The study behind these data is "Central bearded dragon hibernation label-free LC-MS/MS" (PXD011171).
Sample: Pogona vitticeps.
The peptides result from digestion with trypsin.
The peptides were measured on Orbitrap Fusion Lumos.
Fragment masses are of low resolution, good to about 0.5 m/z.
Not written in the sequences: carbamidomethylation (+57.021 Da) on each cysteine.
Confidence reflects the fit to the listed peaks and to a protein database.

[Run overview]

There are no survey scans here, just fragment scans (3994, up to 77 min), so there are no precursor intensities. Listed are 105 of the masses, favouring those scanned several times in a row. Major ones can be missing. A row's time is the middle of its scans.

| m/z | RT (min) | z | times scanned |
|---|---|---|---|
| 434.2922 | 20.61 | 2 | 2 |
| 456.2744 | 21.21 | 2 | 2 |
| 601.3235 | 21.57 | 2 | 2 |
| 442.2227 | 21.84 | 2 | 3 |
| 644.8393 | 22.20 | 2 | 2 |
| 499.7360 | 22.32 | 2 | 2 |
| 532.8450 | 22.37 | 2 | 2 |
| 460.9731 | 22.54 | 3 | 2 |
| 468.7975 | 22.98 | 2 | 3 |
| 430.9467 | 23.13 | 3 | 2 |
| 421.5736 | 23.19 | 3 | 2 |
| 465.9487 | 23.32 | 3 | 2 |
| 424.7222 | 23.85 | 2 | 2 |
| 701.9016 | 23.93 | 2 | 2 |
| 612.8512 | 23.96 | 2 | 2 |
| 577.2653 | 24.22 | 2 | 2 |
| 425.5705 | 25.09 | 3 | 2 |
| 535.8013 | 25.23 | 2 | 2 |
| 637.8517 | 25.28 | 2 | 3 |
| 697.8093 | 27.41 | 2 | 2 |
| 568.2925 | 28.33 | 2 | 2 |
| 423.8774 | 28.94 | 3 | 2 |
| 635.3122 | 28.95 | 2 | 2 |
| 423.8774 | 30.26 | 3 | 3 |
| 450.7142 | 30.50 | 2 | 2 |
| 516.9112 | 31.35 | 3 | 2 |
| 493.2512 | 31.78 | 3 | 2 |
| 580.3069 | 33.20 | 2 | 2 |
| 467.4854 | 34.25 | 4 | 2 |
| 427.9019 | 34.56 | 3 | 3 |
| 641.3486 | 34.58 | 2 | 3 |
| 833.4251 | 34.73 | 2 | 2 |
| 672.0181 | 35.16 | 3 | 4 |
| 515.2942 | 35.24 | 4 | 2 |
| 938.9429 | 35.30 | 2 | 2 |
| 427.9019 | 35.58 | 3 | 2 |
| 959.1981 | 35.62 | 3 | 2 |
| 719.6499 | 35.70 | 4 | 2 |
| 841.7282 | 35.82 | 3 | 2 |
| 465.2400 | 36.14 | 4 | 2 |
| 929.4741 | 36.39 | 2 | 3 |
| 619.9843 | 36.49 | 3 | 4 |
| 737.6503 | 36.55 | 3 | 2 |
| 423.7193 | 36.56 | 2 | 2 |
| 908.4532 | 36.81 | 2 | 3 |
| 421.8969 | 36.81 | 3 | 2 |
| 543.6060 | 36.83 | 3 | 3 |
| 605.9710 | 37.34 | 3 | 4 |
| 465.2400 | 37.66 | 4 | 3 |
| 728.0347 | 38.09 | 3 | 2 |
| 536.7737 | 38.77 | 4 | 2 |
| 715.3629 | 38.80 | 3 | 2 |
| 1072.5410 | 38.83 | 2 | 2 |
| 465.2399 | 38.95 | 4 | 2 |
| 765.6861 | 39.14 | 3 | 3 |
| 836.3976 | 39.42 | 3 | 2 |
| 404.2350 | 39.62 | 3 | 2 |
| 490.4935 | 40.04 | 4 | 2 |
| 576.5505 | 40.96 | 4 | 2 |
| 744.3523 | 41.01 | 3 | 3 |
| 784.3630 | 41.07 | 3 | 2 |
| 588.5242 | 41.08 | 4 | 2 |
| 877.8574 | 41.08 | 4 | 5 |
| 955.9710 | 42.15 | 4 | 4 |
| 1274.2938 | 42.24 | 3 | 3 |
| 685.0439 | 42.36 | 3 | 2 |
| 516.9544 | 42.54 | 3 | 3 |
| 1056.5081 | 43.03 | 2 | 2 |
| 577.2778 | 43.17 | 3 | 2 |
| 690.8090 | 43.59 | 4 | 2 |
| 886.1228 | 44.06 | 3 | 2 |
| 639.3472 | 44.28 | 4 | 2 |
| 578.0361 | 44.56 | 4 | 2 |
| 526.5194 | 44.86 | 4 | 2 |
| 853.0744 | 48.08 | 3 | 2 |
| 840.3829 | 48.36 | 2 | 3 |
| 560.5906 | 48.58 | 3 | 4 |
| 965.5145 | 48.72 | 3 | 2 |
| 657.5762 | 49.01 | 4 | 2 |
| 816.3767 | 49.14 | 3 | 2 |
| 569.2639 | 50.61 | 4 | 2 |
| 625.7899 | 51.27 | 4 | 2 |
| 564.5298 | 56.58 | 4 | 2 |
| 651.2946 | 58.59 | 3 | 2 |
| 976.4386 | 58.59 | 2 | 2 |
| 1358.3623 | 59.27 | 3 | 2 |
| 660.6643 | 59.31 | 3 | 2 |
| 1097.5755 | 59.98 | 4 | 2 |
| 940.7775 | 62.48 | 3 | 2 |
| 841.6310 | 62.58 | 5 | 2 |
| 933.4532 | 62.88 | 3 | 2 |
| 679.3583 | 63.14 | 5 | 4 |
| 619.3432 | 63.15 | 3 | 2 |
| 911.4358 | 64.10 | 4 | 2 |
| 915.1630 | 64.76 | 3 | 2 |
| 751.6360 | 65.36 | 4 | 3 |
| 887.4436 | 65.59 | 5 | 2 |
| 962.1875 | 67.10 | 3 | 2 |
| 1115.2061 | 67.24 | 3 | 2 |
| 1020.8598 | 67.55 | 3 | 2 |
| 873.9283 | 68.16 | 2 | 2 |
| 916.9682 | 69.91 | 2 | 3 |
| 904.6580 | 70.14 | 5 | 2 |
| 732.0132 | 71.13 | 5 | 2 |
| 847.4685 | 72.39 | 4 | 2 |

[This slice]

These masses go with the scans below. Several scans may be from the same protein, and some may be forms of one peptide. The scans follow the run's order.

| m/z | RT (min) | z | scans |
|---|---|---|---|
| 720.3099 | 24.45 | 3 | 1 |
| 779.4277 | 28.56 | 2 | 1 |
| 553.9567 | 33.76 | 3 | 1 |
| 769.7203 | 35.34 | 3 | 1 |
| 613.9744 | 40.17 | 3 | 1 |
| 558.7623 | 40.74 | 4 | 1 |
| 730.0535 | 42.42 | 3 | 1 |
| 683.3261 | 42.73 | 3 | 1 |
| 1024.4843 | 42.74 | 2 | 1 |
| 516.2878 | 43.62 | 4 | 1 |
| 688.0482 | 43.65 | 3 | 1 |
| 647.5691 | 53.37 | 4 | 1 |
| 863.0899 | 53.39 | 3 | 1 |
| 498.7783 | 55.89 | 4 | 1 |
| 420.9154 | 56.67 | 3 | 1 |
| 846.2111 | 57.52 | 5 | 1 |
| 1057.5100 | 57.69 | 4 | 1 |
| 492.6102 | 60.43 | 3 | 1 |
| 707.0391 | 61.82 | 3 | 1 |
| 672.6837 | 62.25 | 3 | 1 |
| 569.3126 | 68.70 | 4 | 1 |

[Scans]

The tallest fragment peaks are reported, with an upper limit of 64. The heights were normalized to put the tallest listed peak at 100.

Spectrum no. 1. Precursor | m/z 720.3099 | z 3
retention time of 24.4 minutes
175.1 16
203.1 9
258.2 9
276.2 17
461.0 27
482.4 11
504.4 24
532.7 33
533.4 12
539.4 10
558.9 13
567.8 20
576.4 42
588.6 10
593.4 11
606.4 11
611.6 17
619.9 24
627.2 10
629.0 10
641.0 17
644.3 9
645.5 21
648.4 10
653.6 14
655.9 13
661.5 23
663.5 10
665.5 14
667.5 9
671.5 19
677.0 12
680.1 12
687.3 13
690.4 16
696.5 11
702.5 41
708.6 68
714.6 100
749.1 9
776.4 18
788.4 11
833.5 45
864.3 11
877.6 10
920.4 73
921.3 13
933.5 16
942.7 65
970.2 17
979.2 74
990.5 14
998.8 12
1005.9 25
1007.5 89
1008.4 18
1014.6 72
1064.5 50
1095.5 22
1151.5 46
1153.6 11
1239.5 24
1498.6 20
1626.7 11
Proposed peptide: MASERDSSGSSGSSGDQKEEK (99%)
Annotated peaks:
175.1 16 a_2
203.1 9 b_2
258.2 9 y_2-H2O or y_4-H2O 2+
276.2 17 y_2
461.0 27 unassigned
482.4 11 unassigned
504.4 24 y_9 2+
532.7 33 y_10 2+
533.4 12 y_4
539.4 10 b_11-H2O 2+
558.9 13 unassigned
567.8 20 unassigned
576.4 42 y_11 2+
588.6 10 unassigned
593.4 11 unassigned
606.4 11 unassigned
611.6 17 unassigned
619.9 24 y_12 2+
627.2 10 unassigned
629.0 10 unassigned
641.0 17 unassigned
644.3 9 y_5-NH3
645.5 21 unassigned
648.4 10 y_13 2+
653.6 14 unassigned
655.9 13 unassigned
661.5 23 y_5
663.5 10 unassigned
665.5 14 unassigned
667.5 9 unassigned
671.5 19 unassigned
677.0 12 y_20 3+
680.1 12 unassigned
687.3 13 unassigned
690.4 16 b_6
696.5 11 unassigned
702.5 41 unassigned
708.6 68 unassigned
714.6 100 precursor-H2O 3+
749.1 9 unassigned
776.4 18 y_6
788.4 11 unassigned
833.5 45 y_7
864.3 11 b_8
877.6 10 unassigned
920.4 73 y_8
921.3 13 unassigned
933.5 16 b_19-H2O 2+
942.7 65 b_19 2+
970.2 17 unassigned
979.2 74 y_19 2+
990.5 14 y_9-NH3 or b_10-H2O
998.8 12 unassigned
1005.9 25 unassigned
1007.5 89 y_9
1008.4 18 unassigned
1014.6 72 y_20 2+
1064.5 50 y_10
1095.5 22 b_11
1151.5 46 y_11
1153.6 11 unassigned
1239.5 24 b_13
1498.6 20 b_16
1626.7 11 b_17

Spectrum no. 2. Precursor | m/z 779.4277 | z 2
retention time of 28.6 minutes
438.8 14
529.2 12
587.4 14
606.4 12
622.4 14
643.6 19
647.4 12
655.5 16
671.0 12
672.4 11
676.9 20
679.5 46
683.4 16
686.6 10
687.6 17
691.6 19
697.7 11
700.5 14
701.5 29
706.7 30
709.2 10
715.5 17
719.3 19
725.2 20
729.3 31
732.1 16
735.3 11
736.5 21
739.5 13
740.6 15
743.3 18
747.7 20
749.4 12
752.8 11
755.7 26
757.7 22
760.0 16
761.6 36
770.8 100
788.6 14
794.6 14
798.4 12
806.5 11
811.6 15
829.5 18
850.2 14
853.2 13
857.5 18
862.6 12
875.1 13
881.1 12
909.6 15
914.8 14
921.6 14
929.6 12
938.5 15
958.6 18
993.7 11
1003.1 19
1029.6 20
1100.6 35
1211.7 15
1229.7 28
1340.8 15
Proposed peptide: SIKEAAEKPEKEAK (99%)
Annotated peaks:
438.8 14 unassigned
529.2 12 b_5
587.4 14 unassigned
606.4 12 unassigned
622.4 14 unassigned
643.6 19 unassigned
647.4 12 unassigned
655.5 16 unassigned
671.0 12 unassigned
672.4 11 unassigned
676.9 20 unassigned
679.5 46 y_12 2+
683.4 16 y_6-H2O
686.6 10 unassigned
687.6 17 unassigned
691.6 19 unassigned
697.7 11 unassigned
700.5 14 unassigned
701.5 29 y_6
706.7 30 unassigned
709.2 10 unassigned
715.5 17 unassigned
719.3 19 unassigned
725.2 20 unassigned
729.3 31 b_7
732.1 16 unassigned
735.3 11 unassigned
736.5 21 unassigned
739.5 13 unassigned
740.6 15 unassigned
743.3 18 unassigned
747.7 20 unassigned
749.4 12 unassigned
752.8 11 unassigned
755.7 26 unassigned
757.7 22 unassigned
760.0 16 unassigned
761.6 36 unassigned
770.8 100 precursor-H2O 2+
788.6 14 unassigned
794.6 14 unassigned
798.4 12 unassigned
806.5 11 unassigned
811.6 15 unassigned
829.5 18 y_7
850.2 14 unassigned
853.2 13 unassigned
857.5 18 b_8
862.6 12 unassigned
875.1 13 unassigned
881.1 12 unassigned
909.6 15 unassigned
914.8 14 unassigned
921.6 14 unassigned
929.6 12 unassigned
938.5 15 unassigned
958.6 18 y_8
993.7 11 unassigned
1003.1 19 unassigned
1029.6 20 y_9
1100.6 35 y_10
1211.7 15 b_11
1229.7 28 y_11
1340.8 15 b_12

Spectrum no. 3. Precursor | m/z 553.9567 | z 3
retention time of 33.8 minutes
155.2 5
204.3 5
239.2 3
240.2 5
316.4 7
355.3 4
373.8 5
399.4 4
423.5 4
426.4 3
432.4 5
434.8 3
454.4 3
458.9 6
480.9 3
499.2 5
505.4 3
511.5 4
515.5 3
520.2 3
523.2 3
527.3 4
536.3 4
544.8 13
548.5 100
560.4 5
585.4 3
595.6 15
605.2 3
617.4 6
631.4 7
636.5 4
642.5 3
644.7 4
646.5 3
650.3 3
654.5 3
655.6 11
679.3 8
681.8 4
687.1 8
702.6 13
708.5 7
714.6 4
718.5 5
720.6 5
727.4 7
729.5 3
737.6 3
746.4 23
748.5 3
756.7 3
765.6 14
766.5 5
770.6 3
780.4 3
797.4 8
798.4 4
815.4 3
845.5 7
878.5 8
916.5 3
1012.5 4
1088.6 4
Proposed peptide: QKDVTGDAVDAKVEGK (99%)
Annotated peaks:
155.2 5 unassigned
204.3 5 y_2
239.2 3 b_2-H2O
240.2 5 unassigned
316.4 7 unassigned
355.3 4 unassigned
373.8 5 unassigned
399.4 4 unassigned
423.5 4 unassigned
426.4 3 unassigned
432.4 5 y_4
434.8 3 unassigned
454.4 3 unassigned
458.9 6 y_9 2+
480.9 3 unassigned
499.2 5 unassigned
505.4 3 unassigned
511.5 4 unassigned
515.5 3 unassigned
520.2 3 unassigned
523.2 3 unassigned
527.3 4 unassigned
536.3 4 unassigned
544.8 13 y_11 2+
548.5 100 unassigned
560.4 5 y_5
585.4 3 unassigned
595.6 15 y_12 2+
605.2 3 unassigned
617.4 6 unassigned
631.4 7 y_6
636.5 4 unassigned
642.5 3 unassigned
644.7 4 unassigned
646.5 3 unassigned
650.3 3 unassigned
654.5 3 unassigned
655.6 11 b_13-H2O 2+
679.3 8 unassigned
681.8 4 unassigned
687.1 8 unassigned
702.6 13 y_14 2+
708.5 7 unassigned
714.6 4 unassigned
718.5 5 unassigned
720.6 5 unassigned
727.4 7 b_7-NH3
729.5 3 unassigned
737.6 3 unassigned
746.4 23 y_7
748.5 3 unassigned
756.7 3 unassigned
765.6 14 unassigned
766.5 5 unassigned
770.6 3 unassigned
780.4 3 unassigned
797.4 8 b_8-H2O
798.4 4 unassigned
815.4 3 b_8
845.5 7 y_8
878.5 8 unassigned
916.5 3 y_9
1012.5 4 unassigned
1088.6 4 y_11

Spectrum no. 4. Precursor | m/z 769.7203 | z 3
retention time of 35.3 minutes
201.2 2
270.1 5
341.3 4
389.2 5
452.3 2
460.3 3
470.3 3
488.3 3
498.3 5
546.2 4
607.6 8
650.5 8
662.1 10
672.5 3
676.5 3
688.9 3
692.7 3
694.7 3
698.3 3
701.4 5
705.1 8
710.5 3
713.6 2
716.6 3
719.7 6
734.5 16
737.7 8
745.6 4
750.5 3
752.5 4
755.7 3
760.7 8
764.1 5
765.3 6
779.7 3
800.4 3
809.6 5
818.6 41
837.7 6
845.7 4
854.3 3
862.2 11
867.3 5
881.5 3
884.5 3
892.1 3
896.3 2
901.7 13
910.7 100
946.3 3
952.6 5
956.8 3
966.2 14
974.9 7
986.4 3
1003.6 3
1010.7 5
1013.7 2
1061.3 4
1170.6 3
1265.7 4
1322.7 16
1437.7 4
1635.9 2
Proposed peptide: VSTAEPSPTDGPSESSKPVGHIK (99%)
Annotated peaks:
201.2 2 unassigned
270.1 5 b_3-H2O
341.3 4 b_4-H2O
389.2 5 unassigned
452.3 2 unassigned
460.3 3 unassigned
470.3 3 b_5-H2O
488.3 3 b_5
498.3 5 unassigned
546.2 4 unassigned
607.6 8 unassigned
650.5 8 y_6
662.1 10 y_13 2+
672.5 3 b_7
676.5 3 unassigned
688.9 3 unassigned
692.7 3 unassigned
694.7 3 unassigned
698.3 3 unassigned
701.4 5 unassigned
705.1 8 unassigned
710.5 3 unassigned
713.6 2 unassigned
716.6 3 unassigned
719.7 6 y_14 2+
734.5 16 unassigned
737.7 8 unassigned
745.6 4 unassigned
750.5 3 unassigned
752.5 4 unassigned
755.7 3 unassigned
760.7 8 unassigned
764.1 5 unassigned
765.3 6 unassigned
779.7 3 unassigned
800.4 3 unassigned
809.6 5 unassigned
818.6 41 y_16 2+
837.7 6 unassigned
845.7 4 unassigned
854.3 3 unassigned
862.2 11 y_17 2+
867.3 5 unassigned
881.5 3 unassigned
884.5 3 unassigned
892.1 3 unassigned
896.3 2 unassigned
901.7 13 y_18-H2O 2+
910.7 100 y_18 2+
946.3 3 unassigned
952.6 5 y_9
956.8 3 unassigned
966.2 14 y_19-H2O 2+
974.9 7 unassigned
986.4 3 unassigned
1003.6 3 unassigned
1010.7 5 y_20 2+
1013.7 2 unassigned
1061.3 4 y_21 2+
1170.6 3 unassigned
1265.7 4 y_12
1322.7 16 y_13
1437.7 4 y_14
1635.9 2 y_16

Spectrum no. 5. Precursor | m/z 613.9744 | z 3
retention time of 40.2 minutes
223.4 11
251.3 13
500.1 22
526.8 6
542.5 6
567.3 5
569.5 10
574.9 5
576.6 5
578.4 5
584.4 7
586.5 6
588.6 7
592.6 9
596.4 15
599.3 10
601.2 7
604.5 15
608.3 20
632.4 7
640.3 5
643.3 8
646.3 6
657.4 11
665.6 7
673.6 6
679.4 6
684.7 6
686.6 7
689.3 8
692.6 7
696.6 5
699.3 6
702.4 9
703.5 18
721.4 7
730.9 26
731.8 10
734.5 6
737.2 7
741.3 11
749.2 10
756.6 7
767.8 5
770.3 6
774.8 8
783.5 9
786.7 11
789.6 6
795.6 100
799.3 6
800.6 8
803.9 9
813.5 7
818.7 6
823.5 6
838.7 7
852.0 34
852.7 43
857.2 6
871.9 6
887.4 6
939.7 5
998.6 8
Proposed peptide: HLEFGGPRQDSPTGSVR (99%)
Annotated peaks:
223.4 11 unassigned
251.3 13 b_2
500.1 22 unassigned
526.8 6 unassigned
542.5 6 unassigned
567.3 5 unassigned
569.5 10 b_10 2+
574.9 5 unassigned
576.6 5 unassigned
578.4 5 unassigned
584.4 7 b_5
586.5 6 unassigned
588.6 7 unassigned
592.6 9 unassigned
596.4 15 unassigned
599.3 10 y_6-NH3
601.2 7 unassigned
604.5 15 unassigned
608.3 20 precursor-H2O 3+
632.4 7 unassigned
640.3 5 unassigned
643.3 8 unassigned
646.3 6 unassigned
657.4 11 y_13 2+
665.6 7 unassigned
673.6 6 unassigned
679.4 6 unassigned
684.7 6 unassigned
686.6 7 unassigned
689.3 8 unassigned
692.6 7 unassigned
696.6 5 unassigned
699.3 6 unassigned
702.4 9 unassigned
703.5 18 y_7
721.4 7 unassigned
730.9 26 y_14 2+
731.8 10 unassigned
734.5 6 unassigned
737.2 7 unassigned
741.3 11 unassigned
749.2 10 unassigned
756.6 7 unassigned
767.8 5 unassigned
770.3 6 unassigned
774.8 8 unassigned
783.5 9 unassigned
786.7 11 unassigned
789.6 6 unassigned
795.6 100 y_15 2+
799.3 6 unassigned
800.6 8 unassigned
803.9 9 unassigned
813.5 7 unassigned
818.7 6 unassigned
823.5 6 unassigned
838.7 7 unassigned
852.0 34 y_16 2+
852.7 43 unassigned
857.2 6 unassigned
871.9 6 unassigned
887.4 6 unassigned
939.7 5 unassigned
998.6 8 unassigned

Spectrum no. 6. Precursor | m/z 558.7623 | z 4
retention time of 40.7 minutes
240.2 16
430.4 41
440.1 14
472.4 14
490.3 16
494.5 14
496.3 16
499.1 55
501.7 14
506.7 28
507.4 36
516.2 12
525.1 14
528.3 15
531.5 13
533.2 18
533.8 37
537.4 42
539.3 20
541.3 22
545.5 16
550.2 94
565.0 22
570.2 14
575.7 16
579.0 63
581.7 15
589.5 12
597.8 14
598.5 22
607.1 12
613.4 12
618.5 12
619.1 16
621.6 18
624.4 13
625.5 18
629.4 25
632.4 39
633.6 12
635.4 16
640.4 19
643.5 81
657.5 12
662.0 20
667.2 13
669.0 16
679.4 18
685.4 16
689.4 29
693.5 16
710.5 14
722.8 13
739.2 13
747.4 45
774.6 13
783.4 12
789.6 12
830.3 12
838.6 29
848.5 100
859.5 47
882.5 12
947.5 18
Proposed peptide: KAVSMHEVNCEVTDSDPVSK (99%)
Annotated peaks:
240.2 16 unassigned
430.4 41 y_4
440.1 14 unassigned
472.4 14 unassigned
490.3 16 unassigned
494.5 14 unassigned
496.3 16 unassigned
499.1 55 b_9 2+
501.7 14 unassigned
506.7 28 unassigned
507.4 36 unassigned
516.2 12 unassigned
525.1 14 unassigned
528.3 15 y_5-NH3
531.5 13 unassigned
533.2 18 unassigned
533.8 37 unassigned
537.4 42 unassigned
539.3 20 unassigned
541.3 22 unassigned
545.5 16 unassigned
550.2 94 unassigned
565.0 22 unassigned
570.2 14 unassigned
575.7 16 unassigned
579.0 63 b_10 2+
581.7 15 unassigned
589.5 12 unassigned
597.8 14 unassigned
598.5 22 unassigned
607.1 12 unassigned
613.4 12 unassigned
618.5 12 unassigned
619.1 16 y_11 2+
621.6 18 unassigned
624.4 13 unassigned
625.5 18 unassigned
629.4 25 unassigned
632.4 39 y_6
633.6 12 y_6 isotope
635.4 16 unassigned
640.4 19 unassigned
643.5 81 b_11 2+
657.5 12 unassigned
662.0 20 unassigned
667.2 13 unassigned
669.0 16 unassigned
679.4 18 unassigned
685.4 16 unassigned
689.4 29 unassigned
693.5 16 unassigned
710.5 14 unassigned
722.8 13 unassigned
739.2 13 unassigned
747.4 45 y_7
774.6 13 unassigned
783.4 12 b_7
789.6 12 unassigned
830.3 12 unassigned
838.6 29 unassigned
848.5 100 y_8
859.5 47 unassigned
882.5 12 b_8
947.5 18 y_9

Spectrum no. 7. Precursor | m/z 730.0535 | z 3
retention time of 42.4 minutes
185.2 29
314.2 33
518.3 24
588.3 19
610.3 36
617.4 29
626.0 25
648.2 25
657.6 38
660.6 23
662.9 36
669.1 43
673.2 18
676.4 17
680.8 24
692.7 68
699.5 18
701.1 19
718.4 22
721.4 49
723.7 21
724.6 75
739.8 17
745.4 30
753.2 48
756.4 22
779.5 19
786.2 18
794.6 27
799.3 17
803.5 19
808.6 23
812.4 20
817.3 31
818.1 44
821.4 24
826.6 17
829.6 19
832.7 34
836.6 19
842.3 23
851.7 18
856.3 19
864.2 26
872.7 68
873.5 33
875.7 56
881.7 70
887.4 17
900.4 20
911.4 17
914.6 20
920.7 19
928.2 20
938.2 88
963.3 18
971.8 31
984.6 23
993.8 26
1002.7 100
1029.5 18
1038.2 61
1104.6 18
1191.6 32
Proposed peptide: LAELQEGKKSTEEQVETLR (99%)
Annotated peaks:
185.2 29 b_2
314.2 33 b_3
518.3 24 y_4
588.3 19 unassigned
610.3 36 unassigned
617.4 29 y_5
626.0 25 y_16 3+
648.2 25 unassigned
657.6 38 unassigned
660.6 23 y_11 2+
662.9 36 unassigned
669.1 43 y_17 3+
673.2 18 unassigned
676.4 17 unassigned
680.8 24 unassigned
692.7 68 y_18 3+
699.5 18 unassigned
701.1 19 unassigned
718.4 22 unassigned
721.4 49 unassigned
723.7 21 unassigned
724.6 75 y_12 2+
739.8 17 unassigned
745.4 30 y_6
753.2 48 y_13 2+
756.4 22 unassigned
779.5 19 unassigned
786.2 18 unassigned
794.6 27 unassigned
799.3 17 unassigned
803.5 19 unassigned
808.6 23 y_14-H2O 2+
812.4 20 unassigned
817.3 31 y_14 2+
818.1 44 unassigned
821.4 24 unassigned
826.6 17 unassigned
829.6 19 unassigned
832.7 34 unassigned
836.6 19 unassigned
842.3 23 unassigned
851.7 18 unassigned
856.3 19 unassigned
864.2 26 unassigned
872.7 68 unassigned
873.5 33 unassigned
875.7 56 unassigned
881.7 70 y_15 2+
887.4 17 unassigned
900.4 20 b_16 2+
911.4 17 unassigned
914.6 20 unassigned
920.7 19 unassigned
928.2 20 unassigned
938.2 88 y_16 2+
963.3 18 unassigned
971.8 31 unassigned
984.6 23 unassigned
993.8 26 unassigned
1002.7 100 y_17 2+
1029.5 18 unassigned
1038.2 61 y_18 2+
1104.6 18 y_9
1191.6 32 y_10

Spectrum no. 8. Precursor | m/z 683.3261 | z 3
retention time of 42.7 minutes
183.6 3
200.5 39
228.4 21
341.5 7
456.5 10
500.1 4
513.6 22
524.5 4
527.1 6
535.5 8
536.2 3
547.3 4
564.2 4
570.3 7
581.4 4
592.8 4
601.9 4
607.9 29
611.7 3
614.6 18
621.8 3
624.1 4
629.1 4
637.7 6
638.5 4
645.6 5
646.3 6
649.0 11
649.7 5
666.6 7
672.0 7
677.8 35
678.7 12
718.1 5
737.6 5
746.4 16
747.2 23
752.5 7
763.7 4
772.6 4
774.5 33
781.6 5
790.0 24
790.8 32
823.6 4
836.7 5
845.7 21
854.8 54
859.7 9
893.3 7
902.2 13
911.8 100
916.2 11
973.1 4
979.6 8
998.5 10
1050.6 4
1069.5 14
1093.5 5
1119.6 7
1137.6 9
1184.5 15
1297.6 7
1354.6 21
Proposed peptide: NILESHGLDASHCTPSGPR (99%)
Annotated peaks:
183.6 3 unassigned
200.5 39 a_2
228.4 21 b_2
341.5 7 b_3
456.5 10 y_8 2+
500.1 4 y_9 2+
513.6 22 y_5
524.5 4 unassigned
527.1 6 unassigned
535.5 8 y_10 2+
536.2 3 unassigned
547.3 4 unassigned
564.2 4 unassigned
570.3 7 unassigned
581.4 4 unassigned
592.8 4 y_11 2+
601.9 4 unassigned
607.9 29 y_17 3+
611.7 3 unassigned
614.6 18 y_6
621.8 3 unassigned
624.1 4 unassigned
629.1 4 unassigned
637.7 6 unassigned
638.5 4 unassigned
645.6 5 unassigned
646.3 6 unassigned
649.0 11 unassigned
649.7 5 y_12 2+
666.6 7 unassigned
672.0 7 unassigned
677.8 35 unassigned
678.7 12 unassigned
718.1 5 b_13 2+
737.6 5 unassigned
746.4 16 y_14 2+
747.2 23 unassigned
752.5 7 unassigned
763.7 4 unassigned
772.6 4 unassigned
774.5 33 y_7
781.6 5 unassigned
790.0 24 y_15 2+
790.8 32 unassigned
823.6 4 unassigned
836.7 5 unassigned
845.7 21 y_16-H2O 2+
854.8 54 y_16 2+
859.7 9 unassigned
893.3 7 unassigned
902.2 13 y_17-H2O 2+
911.8 100 unassigned
916.2 11 unassigned
973.1 4 unassigned
979.6 8 b_9
998.5 10 y_9
1050.6 4 b_10
1069.5 14 y_10
1093.5 5 unassigned
1119.6 7 b_11-H2O
1137.6 9 b_11
1184.5 15 y_11
1297.6 7 y_12
1354.6 21 y_13

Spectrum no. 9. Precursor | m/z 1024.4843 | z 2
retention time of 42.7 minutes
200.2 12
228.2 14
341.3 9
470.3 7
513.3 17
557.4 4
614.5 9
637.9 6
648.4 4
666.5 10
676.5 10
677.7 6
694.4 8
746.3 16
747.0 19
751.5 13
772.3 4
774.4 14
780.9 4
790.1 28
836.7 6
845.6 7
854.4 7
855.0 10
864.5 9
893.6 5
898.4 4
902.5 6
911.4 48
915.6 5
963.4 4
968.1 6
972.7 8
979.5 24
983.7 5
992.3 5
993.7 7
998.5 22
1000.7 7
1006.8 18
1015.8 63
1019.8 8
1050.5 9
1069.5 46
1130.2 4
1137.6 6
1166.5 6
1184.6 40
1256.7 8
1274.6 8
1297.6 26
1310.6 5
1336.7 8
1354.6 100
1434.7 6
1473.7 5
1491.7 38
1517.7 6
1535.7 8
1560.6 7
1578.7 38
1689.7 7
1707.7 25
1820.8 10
Same neutral mass as scan 8, in a different charge state and at about the same time. Recurring here: scan 8's y_9, y_10, y_11, y_12, y_13, y_14 2+, y_15 2+ and y_16 2+.
Proposed peptide: NILESHGLDASHCTPSGPR (99%)
Annotated peaks:
200.2 12 a_2
228.2 14 b_2
341.3 9 b_3
470.3 7 b_4
513.3 17 y_5
557.4 4 b_5
614.5 9 y_6
637.9 6 b_12 2+
648.4 4 unassigned
666.5 10 a_6
676.5 10 b_6-H2O
677.7 6 b_6-H2O isotope
694.4 8 b_6
746.3 16 y_14 2+
747.0 19 unassigned
751.5 13 b_7
772.3 4 unassigned
774.4 14 y_7
780.9 4 y_15-H2O 2+
790.1 28 y_15 2+
836.7 6 unassigned
845.6 7 y_16-H2O 2+
854.4 7 y_16 2+
855.0 10 unassigned
864.5 9 b_8
893.6 5 unassigned
898.4 4 unassigned
902.5 6 unassigned
911.4 48 y_8
915.6 5 unassigned
963.4 4 unassigned
968.1 6 unassigned
972.7 8 unassigned
979.5 24 b_9
983.7 5 unassigned
992.3 5 unassigned
993.7 7 unassigned
998.5 22 y_9
1000.7 7 unassigned
1006.8 18 unassigned
1015.8 63 precursor-H2O 2+
1019.8 8 unassigned
1050.5 9 b_10
1069.5 46 y_10
1130.2 4 unassigned
1137.6 6 b_11
1166.5 6 y_11-H2O
1184.6 40 y_11
1256.7 8 b_12-H2O
1274.6 8 b_12
1297.6 26 y_12
1310.6 5 unassigned
1336.7 8 y_13-H2O
1354.6 100 y_13
1434.7 6 b_13
1473.7 5 y_14-H2O
1491.7 38 y_14
1517.7 6 b_14-H2O
1535.7 8 b_14
1560.6 7 y_15-H2O
1578.7 38 y_15
1689.7 7 y_16-H2O
1707.7 25 y_16
1820.8 10 y_17

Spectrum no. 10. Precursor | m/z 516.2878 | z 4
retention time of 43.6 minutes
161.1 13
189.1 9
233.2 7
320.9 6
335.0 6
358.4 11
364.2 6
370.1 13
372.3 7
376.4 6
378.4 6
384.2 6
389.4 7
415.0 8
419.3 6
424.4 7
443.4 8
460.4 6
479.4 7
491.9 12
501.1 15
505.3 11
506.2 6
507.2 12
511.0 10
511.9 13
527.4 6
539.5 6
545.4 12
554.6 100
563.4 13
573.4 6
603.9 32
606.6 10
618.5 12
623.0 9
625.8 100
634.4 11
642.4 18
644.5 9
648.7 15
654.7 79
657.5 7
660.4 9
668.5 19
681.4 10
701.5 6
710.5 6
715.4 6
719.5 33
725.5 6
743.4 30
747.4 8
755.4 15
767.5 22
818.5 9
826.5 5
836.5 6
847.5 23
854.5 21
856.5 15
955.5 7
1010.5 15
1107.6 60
Proposed peptide: TSGARGNVIVPYKTIEGTAK (99%)
Annotated peaks:
161.1 13 a_2
189.1 9 b_2
233.2 7 unassigned
320.9 6 unassigned
335.0 6 unassigned
358.4 11 unassigned
364.2 6 unassigned
370.1 13 y_10 3+
372.3 7 b_8 2+
376.4 6 y_4
378.4 6 unassigned
384.2 6 unassigned
389.4 7 unassigned
415.0 8 unassigned
419.3 6 unassigned
424.4 7 y_8 2+
443.4 8 unassigned
460.4 6 unassigned
479.4 7 unassigned
491.9 12 unassigned
501.1 15 unassigned
505.3 11 y_5
506.2 6 unassigned
507.2 12 unassigned
511.0 10 unassigned
511.9 13 unassigned
527.4 6 unassigned
539.5 6 unassigned
545.4 12 y_10-H2O 2+
554.6 100 y_10 2+
563.4 13 b_16 3+
573.4 6 unassigned
603.9 32 y_11 2+
606.6 10 y_17 3+
618.5 12 y_6
623.0 9 unassigned
625.8 100 y_18 3+
634.4 11 unassigned
642.4 18 unassigned
644.5 9 unassigned
648.7 15 unassigned
654.7 79 y_19 3+
657.5 7 unassigned
660.4 9 y_12 2+
668.5 19 unassigned
681.4 10 unassigned
701.5 6 unassigned
710.5 6 unassigned
715.4 6 a_8
719.5 33 y_7
725.5 6 b_8-H2O
743.4 30 b_8
747.4 8 unassigned
755.4 15 unassigned
767.5 22 unassigned
818.5 9 unassigned
826.5 5 unassigned
836.5 6 unassigned
847.5 23 y_8
854.5 21 unassigned
856.5 15 b_9
955.5 7 b_10
1010.5 15 y_9
1107.6 60 y_10

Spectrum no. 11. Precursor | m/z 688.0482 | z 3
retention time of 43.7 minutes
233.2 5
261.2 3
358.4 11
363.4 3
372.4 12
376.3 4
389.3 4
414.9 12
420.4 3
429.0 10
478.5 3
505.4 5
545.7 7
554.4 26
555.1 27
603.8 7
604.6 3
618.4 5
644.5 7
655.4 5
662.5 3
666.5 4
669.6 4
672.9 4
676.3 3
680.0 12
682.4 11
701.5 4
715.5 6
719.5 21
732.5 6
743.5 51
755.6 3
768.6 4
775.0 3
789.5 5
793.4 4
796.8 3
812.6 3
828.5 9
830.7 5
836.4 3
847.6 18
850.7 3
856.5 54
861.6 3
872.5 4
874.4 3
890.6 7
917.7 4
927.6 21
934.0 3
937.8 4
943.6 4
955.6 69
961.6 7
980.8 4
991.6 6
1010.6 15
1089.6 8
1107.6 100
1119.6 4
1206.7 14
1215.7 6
Same neutral mass as scan 10, at another charge and at about the same time. Recurring here: scan 10's y_5, y_6, y_7, y_8, y_9, y_10, y_10 2+ and y_11 2+.
Proposed peptide: TSGARGNVIVPYKTIEGTAK (99%)
Annotated peaks:
233.2 5 unassigned
261.2 3 unassigned
358.4 11 unassigned
363.4 3 unassigned
372.4 12 b_8 2+
376.3 4 y_4
389.3 4 unassigned
414.9 12 unassigned
420.4 3 unassigned
429.0 10 b_9 2+
478.5 3 b_10 2+
505.4 5 y_5
545.7 7 unassigned
554.4 26 y_10 2+
555.1 27 unassigned
603.8 7 y_11 2+
604.6 3 unassigned
618.4 5 y_6
644.5 7 b_7
655.4 5 unassigned
662.5 3 unassigned
666.5 4 unassigned
669.6 4 unassigned
672.9 4 unassigned
676.3 3 unassigned
680.0 12 unassigned
682.4 11 precursor-H2O 3+
701.5 4 unassigned
715.5 6 unassigned
719.5 21 y_7
732.5 6 unassigned
743.5 51 b_8
755.6 3 unassigned
768.6 4 unassigned
775.0 3 unassigned
789.5 5 unassigned
793.4 4 unassigned
796.8 3 unassigned
812.6 3 unassigned
828.5 9 a_9
830.7 5 unassigned
836.4 3 unassigned
847.6 18 y_8
850.7 3 unassigned
856.5 54 b_9
861.6 3 unassigned
872.5 4 b_17 2+
874.4 3 unassigned
890.6 7 unassigned
917.7 4 unassigned
927.6 21 a_10
934.0 3 unassigned
937.8 4 y_18 2+
943.6 4 unassigned
955.6 69 b_10
961.6 7 unassigned
980.8 4 unassigned
991.6 6 unassigned
1010.6 15 y_9
1089.6 8 y_10-H2O
1107.6 100 y_10
1119.6 4 unassigned
1206.7 14 y_11
1215.7 6 b_12

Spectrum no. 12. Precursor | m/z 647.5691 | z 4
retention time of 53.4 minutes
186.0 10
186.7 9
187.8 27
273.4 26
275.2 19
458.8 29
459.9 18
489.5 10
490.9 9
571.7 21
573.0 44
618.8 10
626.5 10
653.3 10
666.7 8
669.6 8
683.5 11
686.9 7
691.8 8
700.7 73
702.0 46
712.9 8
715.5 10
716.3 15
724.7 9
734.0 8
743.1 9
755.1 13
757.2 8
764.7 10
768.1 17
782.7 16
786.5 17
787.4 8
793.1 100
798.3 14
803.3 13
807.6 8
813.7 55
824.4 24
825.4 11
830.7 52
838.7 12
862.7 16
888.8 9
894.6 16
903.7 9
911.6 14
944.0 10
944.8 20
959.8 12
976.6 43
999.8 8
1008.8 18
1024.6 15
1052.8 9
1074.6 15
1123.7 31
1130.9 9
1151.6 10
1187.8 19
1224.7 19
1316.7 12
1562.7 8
Proposed peptide: VIDDEEYEKNKTFYIEIGEPR (99%)
Annotated peaks:
186.0 10 unassigned
186.7 9 unassigned
187.8 27 unassigned
273.4 26 unassigned
275.2 19 unassigned
458.8 29 unassigned
459.9 18 unassigned
489.5 10 unassigned
490.9 9 unassigned
571.7 21 y_5
573.0 44 unassigned
618.8 10 unassigned
626.5 10 unassigned
653.3 10 unassigned
666.7 8 unassigned
669.6 8 unassigned
683.5 11 b_6-H2O or y_6-NH3
686.9 7 unassigned
691.8 8 unassigned
700.7 73 y_6
702.0 46 unassigned
712.9 8 unassigned
715.5 10 unassigned
716.3 15 unassigned
724.7 9 unassigned
734.0 8 y_12 2+
743.1 9 unassigned
755.1 13 unassigned
757.2 8 unassigned
764.7 10 unassigned
768.1 17 unassigned
782.7 16 unassigned
786.5 17 unassigned
787.4 8 unassigned
793.1 100 unassigned
798.3 14 y_13 2+
803.3 13 unassigned
807.6 8 unassigned
813.7 55 y_7
824.4 24 unassigned
825.4 11 unassigned
830.7 52 unassigned
838.7 12 unassigned
862.7 16 y_14 2+
888.8 9 unassigned
894.6 16 unassigned
903.7 9 unassigned
911.6 14 unassigned
944.0 10 y_15 2+
944.8 20 b_15 2+
959.8 12 unassigned
976.6 43 y_8
999.8 8 y_16-H2O 2+
1008.8 18 y_16 2+
1024.6 15 unassigned
1052.8 9 unassigned
1074.6 15 unassigned
1123.7 31 y_9
1130.9 9 y_18 2+
1151.6 10 unassigned
1187.8 19 unassigned
1224.7 19 y_10
1316.7 12 unassigned
1562.7 8 unassigned

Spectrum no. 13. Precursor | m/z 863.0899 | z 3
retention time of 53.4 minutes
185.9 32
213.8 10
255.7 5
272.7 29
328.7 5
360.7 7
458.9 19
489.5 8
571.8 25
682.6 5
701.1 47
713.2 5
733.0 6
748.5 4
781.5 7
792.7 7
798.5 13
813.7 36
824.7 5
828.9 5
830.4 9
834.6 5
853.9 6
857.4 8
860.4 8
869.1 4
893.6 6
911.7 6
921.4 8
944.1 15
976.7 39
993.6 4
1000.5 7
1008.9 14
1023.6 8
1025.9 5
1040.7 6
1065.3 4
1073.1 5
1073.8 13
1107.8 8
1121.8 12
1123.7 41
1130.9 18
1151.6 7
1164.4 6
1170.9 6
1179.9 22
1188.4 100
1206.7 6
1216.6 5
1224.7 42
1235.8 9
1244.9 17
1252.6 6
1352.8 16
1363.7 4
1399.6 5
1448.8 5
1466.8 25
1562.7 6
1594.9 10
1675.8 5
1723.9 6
The same neutral mass as scan 12, in a different charge state and at about the same time. The peaks in common include that scan's y_7, y_8, y_9, y_10, y_15 2+, y_16 2+ and y_18 2+.
Proposed peptide: VIDDEEYEKNKTFYIEIGEPR (99%)
Annotated peaks:
185.9 32 unassigned
213.8 10 unassigned
255.7 5 unassigned
272.7 29 unassigned
328.7 5 unassigned
360.7 7 unassigned
458.9 19 unassigned
489.5 8 unassigned
571.8 25 unassigned
682.6 5 unassigned
701.1 47 unassigned
713.2 5 unassigned
733.0 6 b_12 2+
748.5 4 unassigned
781.5 7 unassigned
792.7 7 y_19 3+
798.5 13 unassigned
813.7 36 y_7
824.7 5 unassigned
828.9 5 unassigned
830.4 9 y_20 3+
834.6 5 unassigned
853.9 6 unassigned
857.4 8 precursor-H2O 3+
860.4 8 unassigned
869.1 4 unassigned
893.6 6 unassigned
911.7 6 unassigned
921.4 8 unassigned
944.1 15 y_15 2+
976.7 39 y_8
993.6 4 b_8
1000.5 7 unassigned
1008.9 14 y_16 2+
1023.6 8 unassigned
1025.9 5 unassigned
1040.7 6 unassigned
1065.3 4 unassigned
1073.1 5 y_17 2+
1073.8 13 unassigned
1107.8 8 unassigned
1121.8 12 b_9 or y_18-H2O 2+
1123.7 41 y_9
1130.9 18 y_18 2+
1151.6 7 unassigned
1164.4 6 unassigned
1170.9 6 unassigned
1179.9 22 unassigned
1188.4 100 y_19 2+
1206.7 6 y_10-H2O
1216.6 5 unassigned
1224.7 42 y_10
1235.8 9 b_10 or y_20-H2O 2+
1244.9 17 y_20 2+
1252.6 6 unassigned
1352.8 16 y_11
1363.7 4 b_11
1399.6 5 unassigned
1448.8 5 y_12-H2O
1466.8 25 y_12
1562.7 6 unassigned
1594.9 10 y_13
1675.8 5 unassigned
1723.9 6 y_14

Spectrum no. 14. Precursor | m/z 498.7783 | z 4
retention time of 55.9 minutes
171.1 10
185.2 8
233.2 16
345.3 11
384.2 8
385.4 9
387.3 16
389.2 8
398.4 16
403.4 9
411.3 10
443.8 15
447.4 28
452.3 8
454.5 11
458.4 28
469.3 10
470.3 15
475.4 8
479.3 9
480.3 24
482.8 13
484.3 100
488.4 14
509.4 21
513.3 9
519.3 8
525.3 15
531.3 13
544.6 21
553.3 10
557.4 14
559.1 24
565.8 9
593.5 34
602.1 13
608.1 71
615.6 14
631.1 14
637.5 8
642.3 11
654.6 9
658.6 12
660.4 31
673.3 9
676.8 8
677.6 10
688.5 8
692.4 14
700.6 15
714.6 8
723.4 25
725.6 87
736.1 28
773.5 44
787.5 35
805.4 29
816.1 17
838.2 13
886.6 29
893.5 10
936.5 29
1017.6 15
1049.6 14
Proposed peptide: GIFTKEDALMLLEQKQK (99%)
Annotated peaks:
171.1 10 b_2
185.2 8 unassigned
233.2 16 unassigned
345.3 11 unassigned
384.2 8 unassigned
385.4 9 y_3-H2O
387.3 16 unassigned
389.2 8 unassigned
398.4 16 unassigned
403.4 9 y_3
411.3 10 unassigned
443.8 15 y_7 2+
447.4 28 unassigned
452.3 8 unassigned
454.5 11 unassigned
458.4 28 unassigned
469.3 10 unassigned
470.3 15 unassigned
475.4 8 unassigned
479.3 9 unassigned
480.3 24 unassigned
482.8 13 y_12 3+
484.3 100 unassigned
488.4 14 b_9 2+
509.4 21 y_8 2+
513.3 9 y_4-H2O
519.3 8 a_5
525.3 15 unassigned
531.3 13 y_4
544.6 21 unassigned
553.3 10 unassigned
557.4 14 unassigned
559.1 24 unassigned
565.8 9 y_9 2+
593.5 34 unassigned
602.1 13 unassigned
608.1 71 y_15 3+
615.6 14 unassigned
631.1 14 unassigned
637.5 8 unassigned
642.3 11 y_5-H2O
654.6 9 unassigned
658.6 12 unassigned
660.4 31 y_5
673.3 9 unassigned
676.8 8 unassigned
677.6 10 unassigned
688.5 8 unassigned
692.4 14 unassigned
700.6 15 unassigned
714.6 8 unassigned
723.4 25 y_12 2+
725.6 87 unassigned
736.1 28 unassigned
773.5 44 y_6
787.5 35 y_13 2+
805.4 29 unassigned
816.1 17 unassigned
838.2 13 y_14 2+
886.6 29 y_7
893.5 10 unassigned
936.5 29 unassigned
1017.6 15 y_8
1049.6 14 unassigned

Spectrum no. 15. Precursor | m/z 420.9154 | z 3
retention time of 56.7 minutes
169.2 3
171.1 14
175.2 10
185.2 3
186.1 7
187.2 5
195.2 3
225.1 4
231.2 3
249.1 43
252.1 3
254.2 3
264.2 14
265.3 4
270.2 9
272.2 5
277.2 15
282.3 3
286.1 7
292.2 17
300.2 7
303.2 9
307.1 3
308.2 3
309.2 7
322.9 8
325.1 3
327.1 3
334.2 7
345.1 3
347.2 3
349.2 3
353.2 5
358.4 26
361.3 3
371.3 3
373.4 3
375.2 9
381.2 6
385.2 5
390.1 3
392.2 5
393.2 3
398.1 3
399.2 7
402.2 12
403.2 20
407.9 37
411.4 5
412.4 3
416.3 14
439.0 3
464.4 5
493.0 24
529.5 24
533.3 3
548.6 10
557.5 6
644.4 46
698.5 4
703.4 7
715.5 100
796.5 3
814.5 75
Proposed peptide: FEGIVADLIKR (99%)
Annotated peaks:
169.2 3 unassigned
171.1 14 unassigned
175.2 10 y_1
185.2 3 unassigned
186.1 7 unassigned
187.2 5 unassigned
195.2 3 unassigned
225.1 4 unassigned
231.2 3 unassigned
249.1 43 a_2
252.1 3 unassigned
254.2 3 unassigned
264.2 14 unassigned
265.3 4 unassigned
270.2 9 unassigned
272.2 5 unassigned
277.2 15 b_2
282.3 3 unassigned
286.1 7 unassigned
292.2 17 unassigned
300.2 7 unassigned
303.2 9 y_2
307.1 3 unassigned
308.2 3 unassigned
309.2 7 unassigned
322.9 8 y_5 2+
325.1 3 unassigned
327.1 3 unassigned
334.2 7 b_3
345.1 3 unassigned
347.2 3 unassigned
349.2 3 unassigned
353.2 5 unassigned
358.4 26 y_6 2+
361.3 3 unassigned
371.3 3 unassigned
373.4 3 unassigned
375.2 9 unassigned
381.2 6 unassigned
385.2 5 unassigned
390.1 3 unassigned
392.2 5 unassigned
393.2 3 unassigned
398.1 3 unassigned
399.2 7 unassigned
402.2 12 unassigned
403.2 20 unassigned
407.9 37 y_7 2+
411.4 5 unassigned
412.4 3 unassigned
416.3 14 y_3
439.0 3 unassigned
464.4 5 y_8 2+
493.0 24 y_9 2+
529.5 24 y_4
533.3 3 unassigned
548.6 10 y_10-H2O 2+
557.5 6 y_10 2+
644.4 46 y_5
698.5 4 unassigned
703.4 7 unassigned
715.5 100 y_6
796.5 3 unassigned
814.5 75 y_7

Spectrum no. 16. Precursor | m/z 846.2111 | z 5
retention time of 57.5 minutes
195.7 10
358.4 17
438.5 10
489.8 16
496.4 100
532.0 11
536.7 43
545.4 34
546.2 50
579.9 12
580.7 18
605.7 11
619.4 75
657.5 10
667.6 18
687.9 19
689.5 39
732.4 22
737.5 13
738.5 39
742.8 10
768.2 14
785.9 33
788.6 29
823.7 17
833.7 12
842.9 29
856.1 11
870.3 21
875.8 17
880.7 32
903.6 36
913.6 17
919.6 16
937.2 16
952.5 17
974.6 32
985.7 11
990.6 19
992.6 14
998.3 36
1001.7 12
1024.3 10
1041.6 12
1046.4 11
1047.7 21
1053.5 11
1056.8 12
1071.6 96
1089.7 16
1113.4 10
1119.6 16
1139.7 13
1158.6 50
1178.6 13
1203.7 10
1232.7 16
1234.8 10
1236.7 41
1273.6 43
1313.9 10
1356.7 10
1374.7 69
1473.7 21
Proposed peptide: HGYPVIAHDVFPEACKEFQELGTQVTDSPADVAEKADR (99%)
Annotated peaks:
195.7 10 unassigned
358.4 17 b_3
438.5 10 b_8 2+
489.8 16 unassigned
496.4 100 unassigned
532.0 11 unassigned
536.7 43 unassigned
545.4 34 b_10 2+
546.2 50 unassigned
579.9 12 y_11 2+
580.7 18 unassigned
605.7 11 unassigned
619.4 75 unassigned
657.5 10 unassigned
667.6 18 b_12 2+ or b_6
687.9 19 y_13 2+
689.5 39 y_6
732.4 22 unassigned
737.5 13 y_14 2+
738.5 39 b_7
742.8 10 unassigned
768.2 14 unassigned
785.9 33 b_20 3+
788.6 29 y_7
823.7 17 b_21 3+
833.7 12 unassigned
842.9 29 unassigned
856.1 11 unassigned
870.3 21 unassigned
875.8 17 unassigned
880.7 32 y_17 2+
903.6 36 y_8
913.6 17 unassigned
919.6 16 unassigned
937.2 16 y_18 2+
952.5 17 unassigned
974.6 32 y_9
985.7 11 b_26 3+
990.6 19 b_9
992.6 14 unassigned
998.3 36 unassigned
1001.7 12 y_19 2+
1024.3 10 unassigned
1041.6 12 unassigned
1046.4 11 unassigned
1047.7 21 unassigned
1053.5 11 unassigned
1056.8 12 y_20-H2O 2+
1071.6 96 y_10
1089.7 16 b_10
1113.4 10 b_19 2+
1119.6 16 unassigned
1139.7 13 unassigned
1158.6 50 y_11
1178.6 13 unassigned
1203.7 10 y_22 2+
1232.7 16 unassigned
1234.8 10 b_21 2+
1236.7 41 b_11
1273.6 43 y_12
1313.9 10 b_23 2+
1356.7 10 y_13-H2O
1374.7 69 y_13
1473.7 21 y_14

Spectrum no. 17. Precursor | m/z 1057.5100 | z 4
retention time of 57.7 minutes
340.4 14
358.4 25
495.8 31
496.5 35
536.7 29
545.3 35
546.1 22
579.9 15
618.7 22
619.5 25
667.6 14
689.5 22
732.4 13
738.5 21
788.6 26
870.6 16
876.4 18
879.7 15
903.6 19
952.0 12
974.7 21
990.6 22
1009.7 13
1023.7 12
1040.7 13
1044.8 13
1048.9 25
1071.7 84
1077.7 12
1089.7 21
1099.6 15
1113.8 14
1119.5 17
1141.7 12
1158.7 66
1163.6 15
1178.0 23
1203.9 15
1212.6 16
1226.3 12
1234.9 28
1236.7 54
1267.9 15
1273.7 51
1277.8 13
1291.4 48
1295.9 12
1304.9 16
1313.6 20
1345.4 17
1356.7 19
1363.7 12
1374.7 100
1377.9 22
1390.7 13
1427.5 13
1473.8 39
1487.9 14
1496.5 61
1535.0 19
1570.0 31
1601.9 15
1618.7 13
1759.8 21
The same neutral mass as scan 16, at another charge and at about the same time. The peaks in common include scan 16's y_9, y_10, y_11, y_11 2+, y_12, y_13, y_14 and y_22 2+.
Proposed peptide: HGYPVIAHDVFPEACKEFQELGTQVTDSPADVAEKADR (99%)
Annotated peaks:
340.4 14 unassigned
358.4 25 b_3
495.8 31 b_9 2+
496.5 35 unassigned
536.7 29 unassigned
545.3 35 b_10 2+
546.1 22 unassigned
579.9 15 y_11 2+
618.7 22 unassigned
619.5 25 unassigned
667.6 14 b_12 2+ or b_6
689.5 22 y_6
732.4 13 unassigned
738.5 21 b_7
788.6 26 y_7
870.6 16 unassigned
876.4 18 b_23 3+
879.7 15 unassigned
903.6 19 y_8
952.0 12 b_25 3+
974.7 21 y_9
990.6 22 b_9
1009.7 13 unassigned
1023.7 12 unassigned
1040.7 13 unassigned
1044.8 13 unassigned
1048.9 25 unassigned
1071.7 84 y_10
1077.7 12 unassigned
1089.7 21 b_10
1099.6 15 unassigned
1113.8 14 b_19 2+
1119.5 17 unassigned
1141.7 12 y_11-NH3
1158.7 66 y_11
1163.6 15 unassigned
1178.0 23 b_20 2+
1203.9 15 y_22 2+
1212.6 16 unassigned
1226.3 12 unassigned
1234.9 28 b_21 2+
1236.7 54 b_11
1267.9 15 y_23 2+
1273.7 51 y_12
1277.8 13 unassigned
1291.4 48 unassigned
1295.9 12 unassigned
1304.9 16 b_23-H2O 2+
1313.6 20 b_23 2+ or b_36 3+
1345.4 17 unassigned
1356.7 19 y_13-H2O
1363.7 12 unassigned
1374.7 100 y_13
1377.9 22 b_24 2+
1390.7 13 unassigned
1427.5 13 b_25 2+
1473.8 39 y_14
1487.9 14 unassigned
1496.5 61 y_27 2+
1535.0 19 unassigned
1570.0 31 y_28 2+
1601.9 15 y_15
1618.7 13 unassigned
1759.8 21 y_17

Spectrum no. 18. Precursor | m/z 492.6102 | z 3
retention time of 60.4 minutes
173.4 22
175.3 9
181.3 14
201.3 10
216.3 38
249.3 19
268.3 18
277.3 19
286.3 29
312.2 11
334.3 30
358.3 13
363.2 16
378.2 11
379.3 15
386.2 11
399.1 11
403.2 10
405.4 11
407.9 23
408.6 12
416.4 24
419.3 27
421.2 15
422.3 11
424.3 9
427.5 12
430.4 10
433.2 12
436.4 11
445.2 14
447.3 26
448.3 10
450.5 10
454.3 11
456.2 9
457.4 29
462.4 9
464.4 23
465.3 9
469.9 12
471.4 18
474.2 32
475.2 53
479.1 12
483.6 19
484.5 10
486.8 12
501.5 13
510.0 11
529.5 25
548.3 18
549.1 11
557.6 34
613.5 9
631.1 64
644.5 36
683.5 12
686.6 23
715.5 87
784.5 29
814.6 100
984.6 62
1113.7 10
Against scan 15, this peptide measures about 215.08 Da heavier. Shared peaks include that scan's y_3, y_4, y_5, y_6, y_6 2+, y_7, y_8 2+ and y_10 2+.
Proposed peptide: SQFEGIVADLIKR (99%)
Annotated peaks:
173.4 22 unassigned
175.3 9 y_1
181.3 14 unassigned
201.3 10 unassigned
216.3 38 b_2
249.3 19 unassigned
268.3 18 unassigned
277.3 19 unassigned
286.3 29 unassigned
312.2 11 unassigned
334.3 30 unassigned
358.3 13 y_6 2+
363.2 16 b_3
378.2 11 unassigned
379.3 15 unassigned
386.2 11 unassigned
399.1 11 unassigned
403.2 10 unassigned
405.4 11 unassigned
407.9 23 y_7 2+ or b_8-H2O 2+
408.6 12 unassigned
416.4 24 y_3
419.3 27 unassigned
421.2 15 unassigned
422.3 11 unassigned
424.3 9 unassigned
427.5 12 unassigned
430.4 10 unassigned
433.2 12 unassigned
436.4 11 unassigned
445.2 14 unassigned
447.3 26 unassigned
448.3 10 unassigned
450.5 10 unassigned
454.3 11 unassigned
456.2 9 unassigned
457.4 29 unassigned
462.4 9 unassigned
464.4 23 y_8 2+
465.3 9 unassigned
469.9 12 unassigned
471.4 18 unassigned
474.2 32 b_9 2+ or b_4-H2O
475.2 53 b_4-NH3
479.1 12 unassigned
483.6 19 unassigned
484.5 10 unassigned
486.8 12 precursor-H2O 3+
501.5 13 unassigned
510.0 11 unassigned
529.5 25 y_4
548.3 18 unassigned
549.1 11 unassigned
557.6 34 y_10 2+
613.5 9 unassigned
631.1 64 y_11 2+
644.5 36 y_5
683.5 12 unassigned
686.6 23 unassigned
715.5 87 y_6
784.5 29 unassigned
814.6 100 y_7
984.6 62 y_9
1113.7 10 y_10

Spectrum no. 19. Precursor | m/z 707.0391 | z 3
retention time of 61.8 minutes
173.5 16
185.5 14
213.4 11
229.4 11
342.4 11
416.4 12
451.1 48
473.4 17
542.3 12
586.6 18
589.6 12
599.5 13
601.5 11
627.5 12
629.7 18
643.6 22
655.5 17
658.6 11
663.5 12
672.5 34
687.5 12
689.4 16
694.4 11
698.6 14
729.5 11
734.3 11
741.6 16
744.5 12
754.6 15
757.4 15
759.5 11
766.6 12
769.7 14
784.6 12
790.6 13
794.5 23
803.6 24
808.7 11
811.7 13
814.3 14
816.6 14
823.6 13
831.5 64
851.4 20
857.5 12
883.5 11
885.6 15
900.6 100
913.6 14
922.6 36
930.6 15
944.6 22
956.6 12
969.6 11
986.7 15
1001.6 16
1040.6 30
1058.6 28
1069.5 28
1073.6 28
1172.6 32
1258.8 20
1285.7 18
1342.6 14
Proposed peptide: TAVGFIGLGNMGTPMAQNLVK (99%)
Annotated peaks:
173.5 16 unassigned
185.5 14 unassigned
213.4 11 unassigned
229.4 11 unassigned
342.4 11 y_3-NH3
416.4 12 unassigned
451.1 48 y_8 2+
473.4 17 y_4
542.3 12 unassigned
586.6 18 unassigned
589.6 12 b_6
599.5 13 unassigned
601.5 11 y_5
627.5 12 unassigned
629.7 18 unassigned
643.6 22 unassigned
655.5 17 y_6-NH3
658.6 11 unassigned
663.5 12 unassigned
672.5 34 y_6
687.5 12 unassigned
689.4 16 unassigned
694.4 11 unassigned
698.6 14 unassigned
729.5 11 unassigned
734.3 11 unassigned
741.6 16 b_8-H2O
744.5 12 unassigned
754.6 15 unassigned
757.4 15 unassigned
759.5 11 b_8
766.6 12 unassigned
769.7 14 unassigned
784.6 12 unassigned
790.6 13 unassigned
794.5 23 unassigned
803.6 24 y_7
808.7 11 unassigned
811.7 13 unassigned
814.3 14 unassigned
816.6 14 b_9
823.6 13 unassigned
831.5 64 unassigned
851.4 20 unassigned
857.5 12 unassigned
883.5 11 y_8-NH3
885.6 15 unassigned
900.6 100 y_8
913.6 14 unassigned
922.6 36 unassigned
930.6 15 b_10
944.6 22 unassigned
956.6 12 unassigned
969.6 11 unassigned
986.7 15 unassigned
1001.6 16 y_9
1040.6 30 y_10-H2O
1058.6 28 y_10
1069.5 28 unassigned
1073.6 28 unassigned
1172.6 32 unassigned
1258.8 20 unassigned
1285.7 18 unassigned
1342.6 14 unassigned

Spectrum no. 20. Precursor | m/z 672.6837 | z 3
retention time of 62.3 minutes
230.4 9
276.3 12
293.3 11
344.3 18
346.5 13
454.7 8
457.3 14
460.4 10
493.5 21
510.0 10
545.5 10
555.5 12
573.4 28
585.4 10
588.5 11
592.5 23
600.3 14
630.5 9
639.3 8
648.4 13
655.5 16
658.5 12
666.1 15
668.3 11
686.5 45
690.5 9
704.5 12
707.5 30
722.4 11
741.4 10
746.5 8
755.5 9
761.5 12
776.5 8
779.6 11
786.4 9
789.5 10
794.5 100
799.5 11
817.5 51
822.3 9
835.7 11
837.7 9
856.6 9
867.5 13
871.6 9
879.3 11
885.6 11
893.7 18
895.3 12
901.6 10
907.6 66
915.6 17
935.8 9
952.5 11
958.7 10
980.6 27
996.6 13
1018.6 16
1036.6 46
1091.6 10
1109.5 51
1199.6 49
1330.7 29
Proposed peptide: TKDDIIMYEISDVFKAK (99%)
Annotated peaks:
230.4 9 unassigned
276.3 12 unassigned
293.3 11 unassigned
344.3 18 unassigned
346.5 13 y_9 3+ or y_3
454.7 8 y_8 2+
457.3 14 unassigned
460.4 10 b_4
493.5 21 y_4
510.0 10 y_9-H2O 2+
545.5 10 unassigned
555.5 12 b_9 2+ or b_5-H2O
573.4 28 b_5
585.4 10 unassigned
588.5 11 unassigned
592.5 23 y_5
600.3 14 unassigned
630.5 9 unassigned
639.3 8 unassigned
648.4 13 unassigned
655.5 16 b_11 2+
658.5 12 unassigned
666.1 15 y_11 2+
668.3 11 unassigned
686.5 45 b_6
690.5 9 unassigned
704.5 12 unassigned
707.5 30 y_6
722.4 11 y_12 2+
741.4 10 unassigned
746.5 8 unassigned
755.5 9 unassigned
761.5 12 unassigned
776.5 8 y_7-H2O
779.6 11 unassigned
786.4 9 unassigned
789.5 10 a_7
794.5 100 y_7
799.5 11 b_7-H2O
817.5 51 b_7
822.3 9 unassigned
835.7 11 unassigned
837.7 9 unassigned
856.6 9 unassigned
867.5 13 unassigned
871.6 9 unassigned
879.3 11 unassigned
885.6 11 unassigned
893.7 18 unassigned
895.3 12 unassigned
901.6 10 unassigned
907.6 66 y_8
915.6 17 unassigned
935.8 9 b_16 2+
952.5 11 unassigned
958.7 10 unassigned
980.6 27 b_8
996.6 13 unassigned
1018.6 16 y_9-H2O
1036.6 46 y_9
1091.6 10 b_9-H2O
1109.5 51 b_9
1199.6 49 y_10
1330.7 29 y_11

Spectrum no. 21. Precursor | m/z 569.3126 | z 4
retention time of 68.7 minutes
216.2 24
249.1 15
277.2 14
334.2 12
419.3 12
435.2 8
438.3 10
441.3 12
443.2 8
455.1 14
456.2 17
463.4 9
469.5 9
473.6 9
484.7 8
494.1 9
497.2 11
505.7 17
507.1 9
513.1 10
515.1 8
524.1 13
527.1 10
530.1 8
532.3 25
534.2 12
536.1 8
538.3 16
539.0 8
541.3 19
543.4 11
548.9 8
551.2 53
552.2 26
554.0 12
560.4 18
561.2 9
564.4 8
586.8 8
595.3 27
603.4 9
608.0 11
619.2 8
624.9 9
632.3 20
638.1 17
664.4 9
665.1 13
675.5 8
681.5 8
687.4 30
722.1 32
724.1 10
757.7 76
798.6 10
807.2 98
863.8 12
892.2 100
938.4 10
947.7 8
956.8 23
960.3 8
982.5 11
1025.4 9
Compared with scan 18, the neutral mass is about 798.41 Da heavier. The peaks in common include scan 18's b_2. Moved by the same mass, divided by the ion's charge: scan 18's y_6 2+ to 757.7 (y_13 2+ here), y_8 2+ to 863.8 (y_15 2+ here), y_10 2+ to 956.8 (y_17 2+ here).
Proposed peptide: SQFEGIVADLIKRTIAPCQK (99%)
Annotated peaks:
216.2 24 b_2
249.1 15 unassigned
277.2 14 unassigned
334.2 12 unassigned
419.3 12 unassigned
435.2 8 y_3
438.3 10 unassigned
441.3 12 unassigned
443.2 8 unassigned
455.1 14 unassigned
456.2 17 unassigned
463.4 9 unassigned
469.5 9 unassigned
473.6 9 unassigned
484.7 8 unassigned
494.1 9 unassigned
497.2 11 unassigned
505.7 17 unassigned
507.1 9 unassigned
513.1 10 unassigned
515.1 8 y_4-NH3
524.1 13 unassigned
527.1 10 unassigned
530.1 8 unassigned
532.3 25 y_4
534.2 12 unassigned
536.1 8 unassigned
538.3 16 unassigned
539.0 8 unassigned
541.3 19 unassigned
543.4 11 unassigned
548.9 8 unassigned
551.2 53 y_9 2+
552.2 26 unassigned
554.0 12 unassigned
560.4 18 unassigned
561.2 9 unassigned
564.4 8 unassigned
586.8 8 unassigned
595.3 27 y_16 3+
603.4 9 y_5
608.0 11 y_10 2+
619.2 8 unassigned
624.9 9 unassigned
632.3 20 unassigned
638.1 17 unassigned
664.4 9 y_11 2+
665.1 13 unassigned
675.5 8 unassigned
681.5 8 unassigned
687.4 30 y_18 3+
722.1 32 y_12 2+
724.1 10 unassigned
757.7 76 y_13 2+
798.6 10 unassigned
807.2 98 y_14 2+
863.8 12 y_15 2+
892.2 100 y_16 2+
938.4 10 unassigned
947.7 8 unassigned
956.8 23 y_17 2+
960.3 8 unassigned
982.5 11 unassigned
1025.4 9 unassigned

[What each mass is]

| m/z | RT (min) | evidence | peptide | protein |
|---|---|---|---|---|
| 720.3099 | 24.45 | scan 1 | MASERDSSGSSGSSGDQKEEK | HSPA9 |
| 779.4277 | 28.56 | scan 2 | SIKEAAEKPEKEAK | PRKCSH |
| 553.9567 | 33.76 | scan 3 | QKDVTGDAVDAKVEGK | SYNM |
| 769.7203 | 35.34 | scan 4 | VSTAEPSPTDGPSESSKPVGHIK | SYNM |
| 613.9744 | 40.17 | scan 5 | HLEFGGPRQDSPTGSVR | SYNM |
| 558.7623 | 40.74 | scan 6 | KAVSMHEVNCEVTDSDPVSK | SLC8A1 |
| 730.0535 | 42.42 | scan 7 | LAELQEGKKSTEEQVETLR | PRKCSH |
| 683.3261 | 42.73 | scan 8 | NILESHGLDASHCTPSGPR | PDHX |
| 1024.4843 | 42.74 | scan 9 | NILESHGLDASHCTPSGPR | PDHX |
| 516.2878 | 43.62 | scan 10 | TSGARGNVIVPYKTIEGTAK | SLC8A1 |
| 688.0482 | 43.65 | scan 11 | TSGARGNVIVPYKTIEGTAK | SLC8A1 |
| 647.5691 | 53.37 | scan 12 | VIDDEEYEKNKTFYIEIGEPR | SLC8A1 |
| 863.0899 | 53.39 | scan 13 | VIDDEEYEKNKTFYIEIGEPR | SLC8A1 |
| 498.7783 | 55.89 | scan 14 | GIFTKEDALMLLEQKQK | PDHX |
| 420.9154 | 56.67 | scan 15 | FEGIVADLIKR | HSPA9 |
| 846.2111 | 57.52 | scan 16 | HGYPVIAHDVFPEACKEFQELGTQVTDSPADVAEKADR | HIBADH |
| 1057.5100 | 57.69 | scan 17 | HGYPVIAHDVFPEACKEFQELGTQVTDSPADVAEKADR | HIBADH |
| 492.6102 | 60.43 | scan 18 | SQFEGIVADLIKR | HSPA9 |
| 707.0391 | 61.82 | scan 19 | TAVGFIGLGNMGTPMAQNLVK | HIBADH |
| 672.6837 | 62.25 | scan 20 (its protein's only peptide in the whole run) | TKDDIIMYEISDVFKAK | SAMM50 (rests on one peptide) |
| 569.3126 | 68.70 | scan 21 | SQFEGIVADLIKRTIAPCQK | HSPA9 |

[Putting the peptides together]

- Scans 1, 15, 18 and 21: 4 peptides of Stress-70 protein, mitochondrial (HSPA9, A0A6J0TP95). These scans cover residues 343-362 and 649-669 of its 670 residues.
- Scans 2 and 7: 2 peptides of Glucosidase 2 subunit beta (PRKCSH, A0A6J0TIC8). These scans cover residues 197-229 of its 561 residues.
- Scans 3, 4 and 5: 3 peptides of Synemin (SYNM, A0ABM5EWV9). These scans cover residues 792-807, 1426-1442 and 1516-1538 of its 1640 residues.
- Scans 6, 10, 11, 12 and 13: 3 peptides of Sodium/calcium exchanger 1 isoform X1 (SLC8A1, A0A6J0TS78). These scans cover residues 385-404, 559-578 and 606-626 of its 969 residues.
- Scans 8, 9 and 14: 2 peptides of Dihydrolipoamide acetyltransferase component of pyruvate dehydrogenase complex (PDHX, A0A6J0SUB9). These scans cover residues 184-219 of its 498 residues.
- Scans 16, 17 and 19: 2 peptides of 3-hydroxyisobutyrate dehydrogenase (HIBADH, A0A6J0SIQ6). These scans cover residues 37-95 of its 333 residues.